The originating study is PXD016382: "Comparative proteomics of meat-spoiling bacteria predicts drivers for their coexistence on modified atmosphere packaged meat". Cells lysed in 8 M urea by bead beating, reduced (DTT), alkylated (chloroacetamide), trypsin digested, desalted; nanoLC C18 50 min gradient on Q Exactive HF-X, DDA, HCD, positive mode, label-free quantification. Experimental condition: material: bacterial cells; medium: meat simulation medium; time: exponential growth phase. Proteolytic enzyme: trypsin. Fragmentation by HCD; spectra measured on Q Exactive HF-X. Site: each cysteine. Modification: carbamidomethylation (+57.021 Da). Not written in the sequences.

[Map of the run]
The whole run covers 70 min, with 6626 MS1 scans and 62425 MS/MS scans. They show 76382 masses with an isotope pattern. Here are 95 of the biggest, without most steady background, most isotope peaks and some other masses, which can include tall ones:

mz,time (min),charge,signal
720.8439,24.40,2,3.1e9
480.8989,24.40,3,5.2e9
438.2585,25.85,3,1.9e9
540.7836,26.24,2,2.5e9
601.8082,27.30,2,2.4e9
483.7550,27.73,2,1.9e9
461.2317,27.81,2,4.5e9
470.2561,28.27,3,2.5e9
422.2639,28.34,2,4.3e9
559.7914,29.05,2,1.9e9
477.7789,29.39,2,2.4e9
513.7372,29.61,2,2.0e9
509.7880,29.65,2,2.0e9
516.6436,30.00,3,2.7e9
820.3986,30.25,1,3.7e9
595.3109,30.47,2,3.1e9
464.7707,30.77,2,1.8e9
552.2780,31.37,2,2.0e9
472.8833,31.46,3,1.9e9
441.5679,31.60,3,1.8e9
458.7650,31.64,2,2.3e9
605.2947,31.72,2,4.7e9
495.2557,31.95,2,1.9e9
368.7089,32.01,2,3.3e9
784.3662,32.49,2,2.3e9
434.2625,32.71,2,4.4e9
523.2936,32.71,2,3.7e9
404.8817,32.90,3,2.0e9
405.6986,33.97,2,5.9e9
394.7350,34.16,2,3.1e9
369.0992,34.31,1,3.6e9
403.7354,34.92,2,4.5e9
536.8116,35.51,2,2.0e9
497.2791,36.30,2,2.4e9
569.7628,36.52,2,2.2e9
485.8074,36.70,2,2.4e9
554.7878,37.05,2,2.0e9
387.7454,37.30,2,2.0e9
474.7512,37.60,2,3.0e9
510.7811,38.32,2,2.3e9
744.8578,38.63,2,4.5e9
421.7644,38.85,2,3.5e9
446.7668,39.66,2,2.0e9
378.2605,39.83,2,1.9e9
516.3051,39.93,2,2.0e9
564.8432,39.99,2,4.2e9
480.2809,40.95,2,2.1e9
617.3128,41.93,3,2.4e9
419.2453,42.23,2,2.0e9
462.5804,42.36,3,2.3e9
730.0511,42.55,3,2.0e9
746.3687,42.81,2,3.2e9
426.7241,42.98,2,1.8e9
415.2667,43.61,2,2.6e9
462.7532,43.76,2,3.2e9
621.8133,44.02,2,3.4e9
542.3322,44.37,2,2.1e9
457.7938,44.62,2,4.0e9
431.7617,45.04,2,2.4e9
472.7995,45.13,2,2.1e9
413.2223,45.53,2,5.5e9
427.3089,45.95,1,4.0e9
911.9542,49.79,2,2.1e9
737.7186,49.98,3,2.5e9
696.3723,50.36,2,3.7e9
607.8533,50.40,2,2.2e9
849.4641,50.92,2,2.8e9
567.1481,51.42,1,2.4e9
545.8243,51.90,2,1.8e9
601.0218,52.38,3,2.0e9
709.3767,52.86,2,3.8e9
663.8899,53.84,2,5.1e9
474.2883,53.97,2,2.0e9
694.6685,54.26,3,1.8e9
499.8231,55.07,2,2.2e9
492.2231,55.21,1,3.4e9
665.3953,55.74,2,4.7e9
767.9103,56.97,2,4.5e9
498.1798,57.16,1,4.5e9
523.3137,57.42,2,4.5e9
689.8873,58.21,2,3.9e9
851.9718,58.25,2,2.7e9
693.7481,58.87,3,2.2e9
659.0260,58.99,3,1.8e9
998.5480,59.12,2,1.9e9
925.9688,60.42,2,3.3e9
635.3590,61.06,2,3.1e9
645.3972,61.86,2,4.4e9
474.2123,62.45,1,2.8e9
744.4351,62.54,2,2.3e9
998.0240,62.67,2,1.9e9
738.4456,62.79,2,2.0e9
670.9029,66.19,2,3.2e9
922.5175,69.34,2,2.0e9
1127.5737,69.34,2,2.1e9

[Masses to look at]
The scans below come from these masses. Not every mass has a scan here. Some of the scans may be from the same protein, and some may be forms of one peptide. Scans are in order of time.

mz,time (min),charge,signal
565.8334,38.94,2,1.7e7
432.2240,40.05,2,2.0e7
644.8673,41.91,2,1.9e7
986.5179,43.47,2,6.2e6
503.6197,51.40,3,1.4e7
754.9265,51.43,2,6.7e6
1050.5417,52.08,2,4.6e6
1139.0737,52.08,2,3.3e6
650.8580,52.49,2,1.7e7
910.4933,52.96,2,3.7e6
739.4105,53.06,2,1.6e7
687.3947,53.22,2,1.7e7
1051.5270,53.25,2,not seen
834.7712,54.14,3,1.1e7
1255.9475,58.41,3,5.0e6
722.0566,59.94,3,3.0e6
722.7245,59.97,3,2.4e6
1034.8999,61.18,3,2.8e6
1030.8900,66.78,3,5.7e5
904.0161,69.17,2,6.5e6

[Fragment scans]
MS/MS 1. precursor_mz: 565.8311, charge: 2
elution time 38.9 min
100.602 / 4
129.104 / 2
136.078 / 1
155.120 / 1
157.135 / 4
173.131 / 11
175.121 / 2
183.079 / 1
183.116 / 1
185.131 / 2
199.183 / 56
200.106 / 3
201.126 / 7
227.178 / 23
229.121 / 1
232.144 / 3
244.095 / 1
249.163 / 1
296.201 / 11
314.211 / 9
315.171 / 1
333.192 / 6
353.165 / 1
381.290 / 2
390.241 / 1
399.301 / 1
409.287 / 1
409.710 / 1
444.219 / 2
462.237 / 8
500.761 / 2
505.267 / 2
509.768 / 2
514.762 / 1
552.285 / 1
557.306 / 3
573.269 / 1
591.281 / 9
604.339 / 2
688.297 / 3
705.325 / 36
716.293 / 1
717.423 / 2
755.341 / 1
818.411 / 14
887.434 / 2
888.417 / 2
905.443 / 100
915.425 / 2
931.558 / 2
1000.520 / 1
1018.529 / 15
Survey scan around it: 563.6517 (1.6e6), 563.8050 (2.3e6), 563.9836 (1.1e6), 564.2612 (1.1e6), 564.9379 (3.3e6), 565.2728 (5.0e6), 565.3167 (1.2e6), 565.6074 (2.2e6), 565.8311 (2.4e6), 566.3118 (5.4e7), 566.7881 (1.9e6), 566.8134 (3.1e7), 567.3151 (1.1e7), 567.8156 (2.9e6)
Identified fragments: nothing assigned
Candidates, best first: unassigned

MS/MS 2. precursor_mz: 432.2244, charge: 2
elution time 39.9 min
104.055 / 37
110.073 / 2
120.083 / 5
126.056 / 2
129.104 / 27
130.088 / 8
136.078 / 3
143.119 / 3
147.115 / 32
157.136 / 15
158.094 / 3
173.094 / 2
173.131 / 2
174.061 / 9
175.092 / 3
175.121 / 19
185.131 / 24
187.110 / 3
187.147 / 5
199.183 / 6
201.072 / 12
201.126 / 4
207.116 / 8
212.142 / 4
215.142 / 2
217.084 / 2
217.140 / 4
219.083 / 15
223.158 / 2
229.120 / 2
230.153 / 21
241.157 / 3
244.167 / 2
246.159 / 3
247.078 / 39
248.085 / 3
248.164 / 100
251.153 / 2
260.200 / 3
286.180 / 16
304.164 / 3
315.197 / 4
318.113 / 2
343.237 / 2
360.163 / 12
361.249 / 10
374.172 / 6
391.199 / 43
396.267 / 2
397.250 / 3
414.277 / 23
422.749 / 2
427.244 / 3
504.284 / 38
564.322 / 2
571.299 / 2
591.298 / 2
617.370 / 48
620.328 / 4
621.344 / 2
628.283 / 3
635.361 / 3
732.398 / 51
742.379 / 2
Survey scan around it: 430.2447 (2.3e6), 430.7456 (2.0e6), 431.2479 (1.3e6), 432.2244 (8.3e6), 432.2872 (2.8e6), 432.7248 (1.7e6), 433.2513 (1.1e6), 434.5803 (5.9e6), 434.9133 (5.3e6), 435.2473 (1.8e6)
Identified fragments: 175.121 y1, 304.164 y2, 391.199 y3, 504.284 y4, 617.370 y5, 732.398 y6, 247.078 b2, 360.163 b3, 158.094 y1-NH3, 374.172 y3-NH3, 219.083 a2, 173.131 int(IS-CO), 201.126 int(IS), 217.084 int(SE), 229.120 int(DL), 104.055 M immonium
Candidates, best first:
  MDLISER 99%
Source protein: Aminotransferase (RAK27_17660, A0AAW9K716)

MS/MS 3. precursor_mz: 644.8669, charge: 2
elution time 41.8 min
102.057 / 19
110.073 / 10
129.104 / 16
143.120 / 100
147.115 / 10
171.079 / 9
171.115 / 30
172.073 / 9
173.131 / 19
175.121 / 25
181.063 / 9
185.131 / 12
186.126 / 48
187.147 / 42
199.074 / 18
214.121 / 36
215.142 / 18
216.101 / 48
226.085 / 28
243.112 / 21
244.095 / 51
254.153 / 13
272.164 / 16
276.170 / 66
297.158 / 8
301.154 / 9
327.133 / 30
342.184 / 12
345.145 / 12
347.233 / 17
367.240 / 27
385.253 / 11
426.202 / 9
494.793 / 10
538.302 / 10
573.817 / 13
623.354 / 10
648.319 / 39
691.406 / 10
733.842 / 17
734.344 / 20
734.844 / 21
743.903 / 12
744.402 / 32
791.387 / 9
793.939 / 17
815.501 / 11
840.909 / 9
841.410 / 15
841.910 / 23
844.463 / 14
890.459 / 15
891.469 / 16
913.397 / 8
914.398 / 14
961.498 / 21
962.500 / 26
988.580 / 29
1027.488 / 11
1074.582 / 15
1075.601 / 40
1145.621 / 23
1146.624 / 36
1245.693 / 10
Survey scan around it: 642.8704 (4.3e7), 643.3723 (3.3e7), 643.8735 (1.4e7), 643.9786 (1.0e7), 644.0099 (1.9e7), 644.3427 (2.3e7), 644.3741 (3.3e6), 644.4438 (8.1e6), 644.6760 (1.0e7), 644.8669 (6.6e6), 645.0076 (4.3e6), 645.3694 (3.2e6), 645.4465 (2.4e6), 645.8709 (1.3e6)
Identified fragments: 147.115 y1, 691.406 y7, 988.580 y10, 494.793 y10(2+), 214.121 b2, 301.154 b3, 129.104 y1-H2O, 186.126 a2
Candidates, best first:
  NVSPSITLATSAK 60%
  another sequence or form 40%
Source protein: Aminotransferase (RAK27_17660, A0AAW9K716), if the peptide is right

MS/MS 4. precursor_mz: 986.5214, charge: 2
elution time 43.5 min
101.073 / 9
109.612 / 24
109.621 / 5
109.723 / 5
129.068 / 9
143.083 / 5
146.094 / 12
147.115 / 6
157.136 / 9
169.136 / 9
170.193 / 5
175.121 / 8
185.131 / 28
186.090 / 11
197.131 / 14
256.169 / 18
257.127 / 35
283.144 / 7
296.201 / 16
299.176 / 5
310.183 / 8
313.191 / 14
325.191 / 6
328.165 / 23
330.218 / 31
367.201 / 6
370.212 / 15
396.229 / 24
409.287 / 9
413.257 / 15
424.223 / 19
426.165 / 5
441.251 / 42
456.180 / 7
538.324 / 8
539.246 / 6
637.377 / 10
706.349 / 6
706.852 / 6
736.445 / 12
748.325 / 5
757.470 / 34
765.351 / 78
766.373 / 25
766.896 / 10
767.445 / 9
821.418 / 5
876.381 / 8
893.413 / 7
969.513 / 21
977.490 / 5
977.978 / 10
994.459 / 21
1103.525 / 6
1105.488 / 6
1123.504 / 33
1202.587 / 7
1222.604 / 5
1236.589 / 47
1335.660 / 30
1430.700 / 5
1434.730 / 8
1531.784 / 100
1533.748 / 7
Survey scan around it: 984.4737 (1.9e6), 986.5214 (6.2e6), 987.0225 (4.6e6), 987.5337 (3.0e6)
Identified fragments: 147.115 y1, 310.183 y2, 765.351 y6, 893.413 y7, 994.459 y8, 1123.504 y9, 1236.589 y10, 1335.660 y11, 1434.730 y12, 1531.784 y13, 185.131 b2, 256.169 b3, 313.191 b4, 441.251 b5, 637.377 b7, 736.445 b8, 748.325 y6-NH3, 876.381 y7-NH3, 1105.488 y9-H2O, 821.418 y14-H2O(2+), 424.223 b5-NH3, 157.136 a2, 413.257 a5, 129.068 int(AG), 143.083 int(AA), 169.136 int(PV-CO), 186.090 int(GQ), 197.131 int(PV), 257.127 int(AGQ), 283.144 int(GQP), 296.201 int(PVV), 325.191 int(QPV), 328.165 int(AAGQ), 409.287 int(PVVI), 456.180 int(PEND), 101.073 Q immonium
Candidates, best first:
  LAAGQPVVIETQPENDYK 99%
Source protein: Aminotransferase (RAK27_17660, A0AAW9K716)

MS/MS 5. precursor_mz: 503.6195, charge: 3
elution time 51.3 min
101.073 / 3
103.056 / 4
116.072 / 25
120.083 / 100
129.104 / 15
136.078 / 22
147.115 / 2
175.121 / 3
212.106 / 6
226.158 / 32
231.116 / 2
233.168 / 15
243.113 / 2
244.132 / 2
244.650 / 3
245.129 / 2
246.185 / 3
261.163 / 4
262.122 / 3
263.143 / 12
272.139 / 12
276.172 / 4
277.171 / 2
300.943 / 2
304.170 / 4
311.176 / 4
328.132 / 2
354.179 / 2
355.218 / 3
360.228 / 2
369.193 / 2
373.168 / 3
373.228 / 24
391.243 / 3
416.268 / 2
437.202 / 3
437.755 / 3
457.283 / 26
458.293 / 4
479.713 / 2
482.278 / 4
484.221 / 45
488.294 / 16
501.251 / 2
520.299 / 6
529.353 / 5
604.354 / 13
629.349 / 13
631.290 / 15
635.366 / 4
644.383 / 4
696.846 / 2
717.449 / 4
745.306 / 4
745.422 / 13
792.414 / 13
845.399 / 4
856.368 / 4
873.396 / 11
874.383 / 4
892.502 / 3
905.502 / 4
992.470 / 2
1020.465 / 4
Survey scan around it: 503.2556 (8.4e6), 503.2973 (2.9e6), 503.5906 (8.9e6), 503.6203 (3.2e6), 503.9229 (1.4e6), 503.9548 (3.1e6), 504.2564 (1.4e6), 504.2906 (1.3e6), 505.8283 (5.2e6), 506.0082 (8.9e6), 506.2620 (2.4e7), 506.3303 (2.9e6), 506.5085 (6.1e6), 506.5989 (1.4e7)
Identified fragments: 147.115 y1, 246.185 y2, 360.228 y3, 457.283 y4, 604.354 y5, 226.158 b2, 482.278 b5, 629.349 b6, 792.414 b7, 905.502 b8, 129.104 y1-H2O, 212.106 int(PN), 233.168 int(LF-CO), 261.163 int(LF), 311.176 int(PNV), 501.251 int(PQGAF), 101.073 Q immonium, 120.083 F immonium, 136.078 Y immonium
Candidates, best first:
  KPQGAFYLFPNVK 99%
Source protein: Aminotransferase (RAK27_17660, A0AAW9K716)
Looks chimeric with: RDPDFNQFPKFP/3 at m/z 503.26, with 116.072 y1, 263.143 y2, 272.139 b2, 369.193 b3, 484.221 b4, 488.294 y4, 631.290 b5, 635.366 y5, 873.396 b7, 1020.465 b8

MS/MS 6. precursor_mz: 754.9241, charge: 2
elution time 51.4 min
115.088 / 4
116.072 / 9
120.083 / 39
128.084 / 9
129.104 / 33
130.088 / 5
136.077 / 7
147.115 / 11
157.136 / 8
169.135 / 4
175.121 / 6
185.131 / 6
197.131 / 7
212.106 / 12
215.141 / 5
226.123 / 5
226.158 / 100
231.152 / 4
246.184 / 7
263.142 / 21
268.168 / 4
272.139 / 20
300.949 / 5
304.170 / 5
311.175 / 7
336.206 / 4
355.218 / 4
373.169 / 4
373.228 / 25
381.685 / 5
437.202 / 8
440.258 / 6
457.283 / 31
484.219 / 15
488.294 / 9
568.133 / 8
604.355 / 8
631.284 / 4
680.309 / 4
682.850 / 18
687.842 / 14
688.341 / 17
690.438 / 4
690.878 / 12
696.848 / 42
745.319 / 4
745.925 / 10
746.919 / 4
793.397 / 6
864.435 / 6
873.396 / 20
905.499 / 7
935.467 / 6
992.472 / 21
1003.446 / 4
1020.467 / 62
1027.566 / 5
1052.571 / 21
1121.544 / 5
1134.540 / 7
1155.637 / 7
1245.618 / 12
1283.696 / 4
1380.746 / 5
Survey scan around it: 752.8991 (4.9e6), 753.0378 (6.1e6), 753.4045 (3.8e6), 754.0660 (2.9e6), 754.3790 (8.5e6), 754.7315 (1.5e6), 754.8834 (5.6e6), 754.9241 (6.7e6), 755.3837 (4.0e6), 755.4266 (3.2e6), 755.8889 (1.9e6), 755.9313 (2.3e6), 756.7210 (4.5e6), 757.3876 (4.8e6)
Same neutral mass as scan 5, at another charge and at about the same time. Shared peaks include scan 5's b2, b8, y1, y2, y4 and y5.
Identified fragments: 147.115 y1, 246.184 y2, 457.283 y4, 604.355 y5, 1027.566 y8, 1155.637 y10, 1283.696 y11, 1380.746 y12, 690.878 y12(2+), 226.158 b2, 905.499 b8, 1052.571 b9, 129.104 y1-H2O, 130.088 y1-NH3, 440.258 y4-NH3, 336.206 b3-H2O, 745.925 precursor-H2O(2+), 311.175 int(PNV), 120.083 F immonium, 136.077 Y immonium
Candidates, best first:
  KPQGAFYLFPNVK 99%
Source protein: Aminotransferase (RAK27_17660, A0AAW9K716)

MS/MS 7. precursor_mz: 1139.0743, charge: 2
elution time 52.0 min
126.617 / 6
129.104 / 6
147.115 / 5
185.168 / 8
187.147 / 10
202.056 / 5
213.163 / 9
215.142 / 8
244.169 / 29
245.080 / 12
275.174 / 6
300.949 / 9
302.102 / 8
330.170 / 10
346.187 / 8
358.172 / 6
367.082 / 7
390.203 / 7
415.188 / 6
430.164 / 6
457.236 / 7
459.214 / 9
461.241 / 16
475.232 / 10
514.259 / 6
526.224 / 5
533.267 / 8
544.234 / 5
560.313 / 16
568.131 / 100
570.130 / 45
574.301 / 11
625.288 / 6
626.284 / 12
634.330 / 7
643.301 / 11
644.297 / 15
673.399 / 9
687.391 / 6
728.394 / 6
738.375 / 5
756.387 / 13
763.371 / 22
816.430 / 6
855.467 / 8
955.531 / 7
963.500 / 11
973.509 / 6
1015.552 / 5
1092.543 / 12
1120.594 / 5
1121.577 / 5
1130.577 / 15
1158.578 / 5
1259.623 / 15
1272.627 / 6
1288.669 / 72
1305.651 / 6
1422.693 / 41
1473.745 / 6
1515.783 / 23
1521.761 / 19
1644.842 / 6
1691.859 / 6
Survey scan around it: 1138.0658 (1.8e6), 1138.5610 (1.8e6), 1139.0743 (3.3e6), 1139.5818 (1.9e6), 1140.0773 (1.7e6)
Identified fragments: 147.115 y1, 275.174 y3, 390.203 y4, 461.241 y5, 560.313 y6, 673.399 y7, 1015.552 y10, 1130.577 y11, 1259.623 y12, 1422.693 y13, 1521.761 y14, 1691.859 y16, 213.163 b2, 457.236 b4, 643.301 b6, 756.387 b7, 855.467 b8, 129.104 y1-H2O, 625.288 b6-H2O, 738.375 b7-H2O, 185.168 a2, 728.394 a7, 302.102 int(DEG), 415.188 int(DEGL)
Candidates, best first:
  VLEDEGLVYEDNEVIVADGAK 99%
Source protein: Aminotransferase (RAK27_17660, A0AAW9K716)

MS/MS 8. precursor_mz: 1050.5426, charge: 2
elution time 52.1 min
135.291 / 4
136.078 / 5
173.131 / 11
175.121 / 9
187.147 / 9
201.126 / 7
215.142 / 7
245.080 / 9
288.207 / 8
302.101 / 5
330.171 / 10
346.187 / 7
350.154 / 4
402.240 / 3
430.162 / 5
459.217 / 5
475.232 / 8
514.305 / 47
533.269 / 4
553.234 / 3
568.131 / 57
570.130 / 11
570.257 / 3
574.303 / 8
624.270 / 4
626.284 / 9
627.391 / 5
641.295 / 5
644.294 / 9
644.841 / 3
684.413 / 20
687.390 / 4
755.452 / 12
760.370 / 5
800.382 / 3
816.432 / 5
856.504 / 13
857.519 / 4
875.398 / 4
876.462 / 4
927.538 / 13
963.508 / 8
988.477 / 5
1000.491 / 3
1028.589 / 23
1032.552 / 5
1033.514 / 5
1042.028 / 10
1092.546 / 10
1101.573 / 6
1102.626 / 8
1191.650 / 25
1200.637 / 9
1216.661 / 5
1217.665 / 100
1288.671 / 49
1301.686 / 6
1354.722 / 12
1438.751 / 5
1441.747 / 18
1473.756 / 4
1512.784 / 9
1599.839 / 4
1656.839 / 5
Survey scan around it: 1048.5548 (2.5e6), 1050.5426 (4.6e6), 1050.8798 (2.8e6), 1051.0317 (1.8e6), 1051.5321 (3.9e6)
Identified fragments: 175.121 y1, 288.207 y2, 514.305 y4, 627.391 y5, 684.413 y6, 755.452 y7, 856.504 y8, 927.538 y9, 1028.589 y10, 1191.650 y11, 1354.722 y12, 1441.747 y13, 1512.784 y14, 1599.839 y15, 1656.839 y16, 201.126 b2, 330.171 b3, 570.257 b6-H2O, 641.295 b7-H2O, 173.131 a2, 136.078 Y immonium
Candidates, best first:
  SIENGSASYYTATAGLPELR 90%
Source protein: Aminotransferase (RAK27_17660, A0AAW9K716)

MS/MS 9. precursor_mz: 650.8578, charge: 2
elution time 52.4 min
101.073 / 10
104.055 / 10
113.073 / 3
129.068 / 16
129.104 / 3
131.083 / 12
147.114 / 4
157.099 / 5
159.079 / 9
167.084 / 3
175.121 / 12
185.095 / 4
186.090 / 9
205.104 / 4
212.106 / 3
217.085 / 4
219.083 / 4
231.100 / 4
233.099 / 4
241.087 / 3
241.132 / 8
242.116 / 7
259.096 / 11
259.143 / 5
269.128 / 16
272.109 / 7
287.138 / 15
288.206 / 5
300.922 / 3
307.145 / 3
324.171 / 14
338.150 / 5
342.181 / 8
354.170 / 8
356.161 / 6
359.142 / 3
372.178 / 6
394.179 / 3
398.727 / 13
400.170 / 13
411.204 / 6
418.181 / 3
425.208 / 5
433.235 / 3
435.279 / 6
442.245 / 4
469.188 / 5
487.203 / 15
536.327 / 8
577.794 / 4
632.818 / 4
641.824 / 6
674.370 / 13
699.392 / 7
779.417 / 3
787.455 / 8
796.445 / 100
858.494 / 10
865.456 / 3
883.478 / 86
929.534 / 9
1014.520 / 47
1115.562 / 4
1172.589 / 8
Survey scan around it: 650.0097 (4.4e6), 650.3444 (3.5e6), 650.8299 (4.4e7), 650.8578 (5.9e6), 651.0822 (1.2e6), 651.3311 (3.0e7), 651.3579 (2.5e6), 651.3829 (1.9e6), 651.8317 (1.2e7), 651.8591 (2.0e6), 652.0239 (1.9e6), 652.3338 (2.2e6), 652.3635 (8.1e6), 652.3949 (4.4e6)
Identified fragments: 147.114 y1, 674.370 y6, 787.455 y7, 858.494 y8, 929.534 y9, 259.096 b2, 372.178 b3, 129.104 y1-H2O, 241.087 b2-H2O, 354.170 b3-H2O, 425.208 b4-H2O, 231.100 a2
Candidates, best first:
  EELAAIGNWAVK 90%
Source protein: Aminotransferase (RAK27_17660, A0AAW9K716)
Looks chimeric with: GAGTMSPYTFLR/2 at m/z 650.83, with 129.068 b2, 175.121 y1, 186.090 b3, 287.138 b4, 288.206 y2, 418.181 b5, 435.279 y3, 536.327 y4, 699.392 y5, 796.445 y6, 883.478 y7, 1014.520 y8, 1115.562 y9, 1172.589 y10

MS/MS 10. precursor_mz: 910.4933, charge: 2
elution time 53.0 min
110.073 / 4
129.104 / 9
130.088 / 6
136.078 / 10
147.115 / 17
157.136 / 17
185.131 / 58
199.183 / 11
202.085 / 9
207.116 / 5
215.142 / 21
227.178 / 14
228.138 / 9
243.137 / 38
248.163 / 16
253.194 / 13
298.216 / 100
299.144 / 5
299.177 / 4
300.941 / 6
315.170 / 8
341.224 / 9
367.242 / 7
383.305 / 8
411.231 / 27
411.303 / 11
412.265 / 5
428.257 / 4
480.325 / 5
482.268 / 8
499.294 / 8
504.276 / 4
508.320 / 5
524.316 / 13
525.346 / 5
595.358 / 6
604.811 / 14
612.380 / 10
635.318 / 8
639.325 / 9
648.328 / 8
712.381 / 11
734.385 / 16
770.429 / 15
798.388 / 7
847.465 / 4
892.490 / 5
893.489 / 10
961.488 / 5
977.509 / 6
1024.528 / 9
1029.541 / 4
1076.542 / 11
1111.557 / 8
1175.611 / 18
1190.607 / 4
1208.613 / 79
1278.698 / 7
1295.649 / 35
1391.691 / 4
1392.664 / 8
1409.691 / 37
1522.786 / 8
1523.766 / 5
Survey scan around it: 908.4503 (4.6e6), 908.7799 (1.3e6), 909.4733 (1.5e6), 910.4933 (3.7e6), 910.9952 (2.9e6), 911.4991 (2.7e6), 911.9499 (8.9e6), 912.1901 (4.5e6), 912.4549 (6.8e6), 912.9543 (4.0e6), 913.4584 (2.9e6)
Identified fragments: 147.115 y1, 248.163 y2, 411.231 y3, 524.316 y4, 712.381 y6, 1024.528 y9, 1111.557 y10, 1208.613 y11, 604.811 y11(2+), 1295.649 y12, 648.328 y12(2+), 1409.691 y13, 1522.786 y14, 185.131 b2, 298.216 b3, 411.303 b4, 525.346 b5, 612.380 b6, 129.104 y1-H2O, 130.088 y1-NH3, 1190.607 y11-H2O, 639.325 y12-H2O(2+), 1391.691 y13-H2O, 1392.664 y13-NH3, 508.320 b5-NH3, 595.358 b6-NH3, 893.489 b9-NH3, 157.136 a2, 383.305 a4, 199.183 int(LL-CO), 202.085 int(NS), 227.178 int(LL), 228.138 int(LN), 315.170 int(LNS), 341.224 int(LLN), 428.257 int(LLNS), 136.078 Y immonium
Candidates, best first:
  ALLLNSPSNPTGMIYTK 99%
Source protein: Aminotransferase (RAK27_17660, A0AAW9K716)

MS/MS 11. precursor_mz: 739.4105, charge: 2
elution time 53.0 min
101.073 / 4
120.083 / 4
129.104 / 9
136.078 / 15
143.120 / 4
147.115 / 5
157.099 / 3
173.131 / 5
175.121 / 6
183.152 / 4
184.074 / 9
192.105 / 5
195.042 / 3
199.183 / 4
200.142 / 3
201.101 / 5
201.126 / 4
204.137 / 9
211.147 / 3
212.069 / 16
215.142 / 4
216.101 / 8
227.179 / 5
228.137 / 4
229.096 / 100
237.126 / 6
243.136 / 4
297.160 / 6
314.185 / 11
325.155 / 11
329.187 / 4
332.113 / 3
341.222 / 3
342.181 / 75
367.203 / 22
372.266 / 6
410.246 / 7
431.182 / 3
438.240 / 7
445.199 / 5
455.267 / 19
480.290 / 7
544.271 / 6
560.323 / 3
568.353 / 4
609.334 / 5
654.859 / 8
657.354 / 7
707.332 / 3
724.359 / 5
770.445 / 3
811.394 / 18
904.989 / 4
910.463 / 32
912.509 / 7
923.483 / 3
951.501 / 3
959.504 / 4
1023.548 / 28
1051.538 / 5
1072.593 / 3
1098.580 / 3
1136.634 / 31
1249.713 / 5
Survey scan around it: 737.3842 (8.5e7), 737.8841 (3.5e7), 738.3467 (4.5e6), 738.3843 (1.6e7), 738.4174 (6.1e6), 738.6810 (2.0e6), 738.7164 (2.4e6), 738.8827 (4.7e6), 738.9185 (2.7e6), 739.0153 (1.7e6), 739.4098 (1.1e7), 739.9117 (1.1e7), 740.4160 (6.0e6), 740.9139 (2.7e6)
Identified fragments: 147.115 y1, 204.137 y2, 367.203 y3, 480.290 y4, 609.334 y5, 724.359 y6, 811.394 y7, 910.463 y8, 1023.548 y9, 1136.634 y10, 1249.713 y11, 229.096 b2, 342.181 b3, 455.267 b4, 568.353 b5, 129.104 y1-H2O, 707.332 y6-NH3, 212.069 b2-NH3, 325.155 b3-NH3, 438.240 b4-NH3, 201.101 a2, 314.185 a3, 199.183 int(IL-CO), 200.142 int(NI-CO), 215.142 int(EI-CO), 227.179 int(IL), 228.137 int(NI), 243.136 int(EI), 332.113 int(SDE), 341.222 int(NIL), 431.182 int(VSDE), 445.199 int(SDEI), 136.078 Y immonium
Candidates, best first:
  NNILIVSDEIYGK 99%
Source protein: Aminotransferase (RAK27_17660, A0AAW9K716)

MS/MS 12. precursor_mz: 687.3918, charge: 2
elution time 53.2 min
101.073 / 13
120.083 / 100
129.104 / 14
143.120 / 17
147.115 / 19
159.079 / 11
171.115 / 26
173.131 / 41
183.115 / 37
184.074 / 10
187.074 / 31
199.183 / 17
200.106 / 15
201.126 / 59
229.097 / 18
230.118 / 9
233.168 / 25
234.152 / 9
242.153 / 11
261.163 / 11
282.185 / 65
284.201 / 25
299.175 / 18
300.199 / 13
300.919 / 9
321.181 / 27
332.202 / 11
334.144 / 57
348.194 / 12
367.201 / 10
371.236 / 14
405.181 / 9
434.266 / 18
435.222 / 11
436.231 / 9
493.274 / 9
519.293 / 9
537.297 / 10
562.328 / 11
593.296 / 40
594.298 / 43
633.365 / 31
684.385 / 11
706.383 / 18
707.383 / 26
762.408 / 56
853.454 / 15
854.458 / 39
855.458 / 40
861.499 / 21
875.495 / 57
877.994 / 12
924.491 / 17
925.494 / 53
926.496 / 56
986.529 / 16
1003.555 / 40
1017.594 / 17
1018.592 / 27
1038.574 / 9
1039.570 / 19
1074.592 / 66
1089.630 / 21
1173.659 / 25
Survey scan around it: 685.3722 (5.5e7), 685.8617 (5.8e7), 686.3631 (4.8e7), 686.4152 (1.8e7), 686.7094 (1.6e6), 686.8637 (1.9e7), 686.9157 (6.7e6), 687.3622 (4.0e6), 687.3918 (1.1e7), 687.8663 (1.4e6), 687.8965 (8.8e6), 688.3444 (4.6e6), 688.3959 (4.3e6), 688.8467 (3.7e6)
Identified fragments: 147.115 y1, 321.181 y3, 434.266 y4, 562.328 y5, 633.365 y6, 762.408 y7, 875.495 y8, 1003.555 y9, 1074.592 y10, 1173.659 y11, 201.126 b2, 300.199 b3, 371.236 b4, 129.104 y1-H2O, 986.529 y9-NH3, 493.274 y9-H2O(2+), 183.115 b2-H2O, 282.185 b3-H2O, 173.131 a2, 299.175 int(VAQ), 101.073 Q immonium
Candidates, best first:
  VTVAQLEAQLSSK 99%
Source protein: Aminotransferase (RAK27_17660, A0AAW9K716)

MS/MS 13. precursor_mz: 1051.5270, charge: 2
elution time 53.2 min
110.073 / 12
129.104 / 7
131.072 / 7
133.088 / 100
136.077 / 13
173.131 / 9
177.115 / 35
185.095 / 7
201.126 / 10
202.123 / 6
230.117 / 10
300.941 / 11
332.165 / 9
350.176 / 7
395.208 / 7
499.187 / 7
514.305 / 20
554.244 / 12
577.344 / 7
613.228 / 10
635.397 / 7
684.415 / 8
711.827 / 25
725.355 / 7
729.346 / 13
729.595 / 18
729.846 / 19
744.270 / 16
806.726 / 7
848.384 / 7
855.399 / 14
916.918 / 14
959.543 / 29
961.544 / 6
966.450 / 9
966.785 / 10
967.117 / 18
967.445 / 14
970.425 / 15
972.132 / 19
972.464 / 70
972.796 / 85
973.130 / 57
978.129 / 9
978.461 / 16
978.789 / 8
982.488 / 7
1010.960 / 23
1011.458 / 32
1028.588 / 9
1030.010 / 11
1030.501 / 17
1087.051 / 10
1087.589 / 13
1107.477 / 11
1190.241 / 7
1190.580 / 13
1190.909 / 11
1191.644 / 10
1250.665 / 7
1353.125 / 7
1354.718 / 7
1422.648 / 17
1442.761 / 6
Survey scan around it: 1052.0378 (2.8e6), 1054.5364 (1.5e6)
Identified fragments: 514.305 y4, 684.415 y6, 1028.588 y10, 1191.644 y11, 1354.718 y12, 201.126 b2, 173.131 a2, 136.077 Y immonium
Candidates, best first:
  SIEN(+0.98)GSASYYTATAGLPELR selected as M+1 70%
  another sequence or form 30%
Source protein: Aminotransferase (RAK27_17660, A0AAW9K716), if the peptide is right

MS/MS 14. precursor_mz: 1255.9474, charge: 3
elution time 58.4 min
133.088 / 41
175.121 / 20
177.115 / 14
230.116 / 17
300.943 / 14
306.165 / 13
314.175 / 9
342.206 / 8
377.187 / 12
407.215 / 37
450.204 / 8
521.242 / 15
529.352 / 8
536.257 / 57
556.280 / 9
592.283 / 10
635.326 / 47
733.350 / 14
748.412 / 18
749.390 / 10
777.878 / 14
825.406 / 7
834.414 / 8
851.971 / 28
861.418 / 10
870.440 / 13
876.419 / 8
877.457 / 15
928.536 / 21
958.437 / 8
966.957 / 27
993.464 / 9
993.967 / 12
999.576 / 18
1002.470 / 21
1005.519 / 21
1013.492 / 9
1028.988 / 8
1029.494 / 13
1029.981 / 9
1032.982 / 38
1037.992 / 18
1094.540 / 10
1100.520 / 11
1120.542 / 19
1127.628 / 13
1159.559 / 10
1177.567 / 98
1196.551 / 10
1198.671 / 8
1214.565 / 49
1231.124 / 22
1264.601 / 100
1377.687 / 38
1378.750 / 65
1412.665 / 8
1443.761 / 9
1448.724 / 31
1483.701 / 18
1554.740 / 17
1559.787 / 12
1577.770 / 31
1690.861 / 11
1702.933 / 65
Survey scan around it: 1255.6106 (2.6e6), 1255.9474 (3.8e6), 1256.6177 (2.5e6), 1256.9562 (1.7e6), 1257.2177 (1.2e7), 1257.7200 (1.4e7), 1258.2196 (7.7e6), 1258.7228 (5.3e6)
Identified fragments: 175.121 y1, 306.165 y2, 407.215 y3, 536.257 y4, 635.326 y5, 748.412 y6, 877.457 y7, 1005.519 y8, 1120.542 y9, 1177.567 y10, 1264.601 y11, 1377.687 y12, 1448.724 y13, 1577.770 y14, 1690.861 y15, 825.406 b8, 1013.492 b10, 1100.520 b11, 1214.565 b12, 1412.665 b14, 1483.701 b15, 1554.740 b16, 777.878 b16(2+), 966.957 b19(2+), 1002.470 b20(2+), 1037.992 b21(2+), 1094.540 b22(2+), 1159.559 y10-H2O, 1196.551 b12-H2O, 733.350 b15-H2O(2+), 876.419 b18-H2O(2+), 958.437 b19-NH3(2+), 993.464 b20-H2O(2+), 993.967 b20-NH3(2+), 1028.988 b21-H2O(2+), 230.116 int(AAS), 314.175 int(AIE), 342.206 int(EIV), 450.204 int(ASQY), 556.280 int(PTAASQ), 1029.494 b21-H2O(2+) 13C
Candidates, best first:
  AMIDVASHSTSNPTAASQYAAIEALSGDQEIVETMR selected as M+1 99%
Source protein: Aminotransferase (RAK27_17660, A0AAW9K716)

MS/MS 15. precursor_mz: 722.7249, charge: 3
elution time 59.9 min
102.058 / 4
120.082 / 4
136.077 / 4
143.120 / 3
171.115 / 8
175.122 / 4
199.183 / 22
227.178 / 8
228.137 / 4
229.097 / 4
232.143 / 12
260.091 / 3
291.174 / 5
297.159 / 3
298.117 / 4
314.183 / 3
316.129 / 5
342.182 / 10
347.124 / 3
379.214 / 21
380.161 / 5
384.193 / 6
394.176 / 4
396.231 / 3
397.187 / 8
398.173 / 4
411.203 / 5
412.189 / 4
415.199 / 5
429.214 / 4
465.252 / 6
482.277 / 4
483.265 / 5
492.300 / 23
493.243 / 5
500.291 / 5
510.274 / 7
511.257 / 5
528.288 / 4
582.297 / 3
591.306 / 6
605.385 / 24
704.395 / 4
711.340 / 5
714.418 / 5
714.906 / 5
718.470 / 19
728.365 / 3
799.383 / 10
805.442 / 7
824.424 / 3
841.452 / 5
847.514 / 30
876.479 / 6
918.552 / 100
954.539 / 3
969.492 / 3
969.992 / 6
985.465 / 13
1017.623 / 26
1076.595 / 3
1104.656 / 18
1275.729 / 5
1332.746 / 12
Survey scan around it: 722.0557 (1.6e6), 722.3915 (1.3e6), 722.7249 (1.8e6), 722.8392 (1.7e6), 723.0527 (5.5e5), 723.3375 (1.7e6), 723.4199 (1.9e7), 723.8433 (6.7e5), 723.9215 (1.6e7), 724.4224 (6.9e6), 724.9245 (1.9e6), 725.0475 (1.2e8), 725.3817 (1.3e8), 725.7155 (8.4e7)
Identified fragments: 591.306 y5, 704.395 y6, 805.442 y7, 876.479 y8, 1076.595 y10, 969.492 y17(2+), 227.178 b2, 199.183 a2, 102.058 E immonium, 120.082 F immonium, 136.077 Y immonium, 969.992 y17(2+) 13C
Candidates, best first:
  LIYN(+0.98)GHEFISIATLSDEIK selected as M+2 75%
  LIYNGHEFISIATISDEIK selected as M+3 10%
  another sequence or form 15%
Source protein: Aminotransferase (RAK27_17660, A0AAW9K716)

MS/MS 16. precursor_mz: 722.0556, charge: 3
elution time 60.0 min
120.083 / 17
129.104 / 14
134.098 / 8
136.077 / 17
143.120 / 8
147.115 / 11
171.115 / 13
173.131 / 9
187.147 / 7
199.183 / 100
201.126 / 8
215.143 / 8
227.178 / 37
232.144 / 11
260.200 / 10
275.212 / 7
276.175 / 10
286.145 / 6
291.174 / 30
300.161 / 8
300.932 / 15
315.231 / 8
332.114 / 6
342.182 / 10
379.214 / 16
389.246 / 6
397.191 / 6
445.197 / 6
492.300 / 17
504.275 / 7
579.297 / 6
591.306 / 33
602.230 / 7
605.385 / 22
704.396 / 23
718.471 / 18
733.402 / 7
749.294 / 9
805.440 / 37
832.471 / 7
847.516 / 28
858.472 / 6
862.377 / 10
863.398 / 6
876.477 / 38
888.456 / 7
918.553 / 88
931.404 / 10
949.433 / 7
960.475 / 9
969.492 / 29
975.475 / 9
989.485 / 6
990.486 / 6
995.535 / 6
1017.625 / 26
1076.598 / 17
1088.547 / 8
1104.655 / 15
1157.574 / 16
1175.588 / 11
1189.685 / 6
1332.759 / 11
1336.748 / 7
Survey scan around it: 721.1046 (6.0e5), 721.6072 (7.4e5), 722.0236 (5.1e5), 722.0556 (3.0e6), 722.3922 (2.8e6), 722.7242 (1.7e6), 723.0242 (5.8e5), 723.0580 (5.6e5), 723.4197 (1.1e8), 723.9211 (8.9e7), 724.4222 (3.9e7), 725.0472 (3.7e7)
Identified fragments: 147.115 y1, 260.200 y2, 389.246 y3, 504.275 y4, 591.306 y5, 704.396 y6, 805.440 y7, 876.477 y8, 1076.598 y10, 1189.685 y11, 1336.748 y12, 733.402 y13(2+), 969.492 y17(2+), 227.178 b2, 975.475 b8, 1088.547 b9, 1175.588 b10, 888.456 b16(2+), 129.104 y1-H2O, 858.472 y8-H2O, 960.475 y17-H2O(2+), 1157.574 b10-H2O, 579.297 b10-H2O(2+), 199.183 a2, 173.131 int(IS-CO), 187.147 int(TI-CO), 201.126 int(IS), 215.143 int(TI), 332.114 int(SDE), 445.197 int(ISDE), 120.083 F immonium, 136.077 Y immonium
Candidates, best first:
  LIYN(+0.98)GHEFISIATISDEIK 90%
  LIYN(+0.98)GHEFISIATLSDEIK 5%
These differ only by I and L, which have the same mass.
Source protein: Aminotransferase (RAK27_17660, A0AAW9K716)

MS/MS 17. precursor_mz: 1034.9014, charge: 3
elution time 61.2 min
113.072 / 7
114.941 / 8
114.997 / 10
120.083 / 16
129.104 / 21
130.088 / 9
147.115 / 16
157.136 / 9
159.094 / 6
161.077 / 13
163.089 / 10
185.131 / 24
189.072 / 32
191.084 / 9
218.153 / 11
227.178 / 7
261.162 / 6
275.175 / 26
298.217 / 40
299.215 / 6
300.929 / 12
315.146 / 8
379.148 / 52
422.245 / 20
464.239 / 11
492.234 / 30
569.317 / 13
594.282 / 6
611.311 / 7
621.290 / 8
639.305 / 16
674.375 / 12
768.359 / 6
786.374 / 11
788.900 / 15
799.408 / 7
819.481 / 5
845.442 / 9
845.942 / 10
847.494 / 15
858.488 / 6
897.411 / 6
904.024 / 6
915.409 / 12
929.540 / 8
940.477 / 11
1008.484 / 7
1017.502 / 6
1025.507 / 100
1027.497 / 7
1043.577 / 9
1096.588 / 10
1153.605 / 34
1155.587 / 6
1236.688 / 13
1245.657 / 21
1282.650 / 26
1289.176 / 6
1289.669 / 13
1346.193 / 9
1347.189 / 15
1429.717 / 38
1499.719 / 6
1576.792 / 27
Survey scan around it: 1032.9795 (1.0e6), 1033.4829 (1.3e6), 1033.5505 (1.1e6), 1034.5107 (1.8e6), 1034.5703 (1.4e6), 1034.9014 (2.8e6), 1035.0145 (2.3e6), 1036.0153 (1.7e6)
Identified fragments: 147.115 y1, 674.375 y6, 858.488 y8, 929.540 y9, 1096.588 y20(2+), 1153.605 y21(2+), 1245.657 y23(2+), 1289.176 y24(2+), 1346.193 y25(2+), 185.131 b2, 298.217 b3, 129.104 y1-H2O, 130.088 y1-NH3, 157.136 a2, 159.094 W immonium, 1289.669 y24(2+) 13C
Candidates, best first:
  ALLLNSPSNPTGMIYTKEELAAIGNWAVK selected as M+1 90%
Source protein: Aminotransferase (RAK27_17660, A0AAW9K716)

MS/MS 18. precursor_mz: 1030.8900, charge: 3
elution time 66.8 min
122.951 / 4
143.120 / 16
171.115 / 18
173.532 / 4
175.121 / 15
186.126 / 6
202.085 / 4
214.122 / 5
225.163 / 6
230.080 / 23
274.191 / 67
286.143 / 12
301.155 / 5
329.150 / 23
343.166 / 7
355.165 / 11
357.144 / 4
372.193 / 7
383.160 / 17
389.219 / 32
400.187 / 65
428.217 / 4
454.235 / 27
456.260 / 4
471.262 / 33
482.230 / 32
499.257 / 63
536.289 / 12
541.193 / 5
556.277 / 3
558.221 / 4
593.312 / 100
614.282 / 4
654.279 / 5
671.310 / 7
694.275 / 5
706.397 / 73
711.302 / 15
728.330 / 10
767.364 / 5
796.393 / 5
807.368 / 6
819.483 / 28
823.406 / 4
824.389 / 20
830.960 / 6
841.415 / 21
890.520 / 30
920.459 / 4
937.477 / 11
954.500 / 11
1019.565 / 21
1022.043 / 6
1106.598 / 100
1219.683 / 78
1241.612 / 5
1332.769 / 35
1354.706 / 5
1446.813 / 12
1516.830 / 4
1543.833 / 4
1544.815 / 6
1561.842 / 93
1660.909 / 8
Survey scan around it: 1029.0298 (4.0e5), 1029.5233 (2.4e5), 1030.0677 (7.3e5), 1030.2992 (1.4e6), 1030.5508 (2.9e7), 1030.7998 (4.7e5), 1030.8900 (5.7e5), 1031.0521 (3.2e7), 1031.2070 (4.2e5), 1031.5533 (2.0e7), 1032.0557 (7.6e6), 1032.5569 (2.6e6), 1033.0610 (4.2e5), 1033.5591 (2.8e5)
Identified fragments: nothing assigned
Candidates, best first: unassigned

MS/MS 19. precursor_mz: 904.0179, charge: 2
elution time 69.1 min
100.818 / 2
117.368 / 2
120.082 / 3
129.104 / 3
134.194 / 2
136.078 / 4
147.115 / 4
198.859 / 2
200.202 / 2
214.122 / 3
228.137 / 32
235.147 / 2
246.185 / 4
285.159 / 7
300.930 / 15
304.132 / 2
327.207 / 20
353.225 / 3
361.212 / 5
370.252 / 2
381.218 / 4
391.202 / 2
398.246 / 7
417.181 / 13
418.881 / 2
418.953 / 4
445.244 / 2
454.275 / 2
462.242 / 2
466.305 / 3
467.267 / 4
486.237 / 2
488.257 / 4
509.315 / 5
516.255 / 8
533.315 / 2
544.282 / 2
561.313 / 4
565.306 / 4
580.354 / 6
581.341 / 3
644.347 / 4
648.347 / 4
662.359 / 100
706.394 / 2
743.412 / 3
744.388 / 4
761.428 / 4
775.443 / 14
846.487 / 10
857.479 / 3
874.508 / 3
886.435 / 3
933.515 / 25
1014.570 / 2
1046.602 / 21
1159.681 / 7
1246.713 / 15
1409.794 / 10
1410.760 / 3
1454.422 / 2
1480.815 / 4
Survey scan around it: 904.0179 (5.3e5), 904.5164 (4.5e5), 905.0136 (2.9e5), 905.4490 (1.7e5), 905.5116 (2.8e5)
Identified fragments: 147.115 y1, 246.185 y2, 361.212 y3, 565.306 y5, 662.359 y6, 775.443 y7, 846.487 y8, 933.515 y9, 467.267 y9(2+), 1046.602 y10, 1159.681 y11, 580.354 y11(2+), 1246.713 y12, 1409.794 y13, 1480.815 y14, 228.137 b2, 327.207 b3, 398.246 b4, 561.313 b5, 648.347 b6, 761.428 b7, 874.508 b8, 129.104 y1-H2O, 644.347 y6-H2O, 381.218 b4-NH3, 544.282 b5-NH3, 743.412 b7-H2O, 744.388 b7-NH3, 857.479 b8-NH3, 1014.570 b10-H2O, 370.252 a4, 533.315 a5, 214.122 int(NV), 285.159 int(NVA), 417.181 int(PGFD), 516.255 int(PGFDV), 120.082 F immonium, 136.078 Y immonium
Candidates, best first:
  LNVAYSLLSAIPGFDVK 99%
Source protein: Aminotransferase (RAK27_17660, A0AAW9K716)

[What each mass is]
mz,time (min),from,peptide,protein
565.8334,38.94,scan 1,no label,-
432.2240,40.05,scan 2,MDLISER,Aminotransferase (A0AAW9K716)
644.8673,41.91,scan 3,NVSPSITLATSAK (uncertain),"Aminotransferase (A0AAW9K716), if the peptide is right"
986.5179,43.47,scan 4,LAAGQPVVIETQPENDYK,Aminotransferase (A0AAW9K716)
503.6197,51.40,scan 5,KPQGAFYLFPNVK,Aminotransferase (A0AAW9K716)
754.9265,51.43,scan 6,KPQGAFYLFPNVK,Aminotransferase (A0AAW9K716)
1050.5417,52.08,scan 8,SIENGSASYYTATAGLPELR,Aminotransferase (A0AAW9K716)
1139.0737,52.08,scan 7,VLEDEGLVYEDNEVIVADGAK,Aminotransferase (A0AAW9K716)
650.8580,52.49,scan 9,EELAAIGNWAVK,Aminotransferase (A0AAW9K716)
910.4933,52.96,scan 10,ALLLNSPSNPTGMIYTK,Aminotransferase (A0AAW9K716)
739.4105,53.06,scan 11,NNILIVSDEIYGK,Aminotransferase (A0AAW9K716)
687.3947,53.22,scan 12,VTVAQLEAQLSSK,Aminotransferase (A0AAW9K716)
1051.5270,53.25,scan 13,SIEN(+0.98)GSASYYTATAGLPELR selected as M+1 (uncertain),"Aminotransferase (A0AAW9K716), if the peptide is right"
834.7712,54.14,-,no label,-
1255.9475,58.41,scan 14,AMIDVASHSTSNPTAASQYAAIEALSGDQEIVETMR selected as M+1,Aminotransferase (A0AAW9K716)
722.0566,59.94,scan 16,LIYN(+0.98)GHEFISIATISDEIK,Aminotransferase (A0AAW9K716)
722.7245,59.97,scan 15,LIYN(+0.98)GHEFISIATLSDEIK selected as M+2 (I or L uncertain),Aminotransferase (A0AAW9K716)
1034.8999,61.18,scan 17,ALLLNSPSNPTGMIYTKEELAAIGNWAVK selected as M+1,Aminotransferase (A0AAW9K716)
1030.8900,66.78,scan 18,no label,-
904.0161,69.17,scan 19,LNVAYSLLSAIPGFDVK,Aminotransferase (A0AAW9K716)

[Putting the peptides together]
- Scans 2, 4, 5, 6, 7, 8, 9, 10, 11, 12, 14, 15, 16, 17 and 19: 14 peptides of Aminotransferase (RAK27_17660, A0AAW9K716). These scans cover residues 1-7, 56-75, 82-102, 135-165, 168-228, 260-295 and 302-331 of its 397 residues. Scans 3 and 13 may belong here too.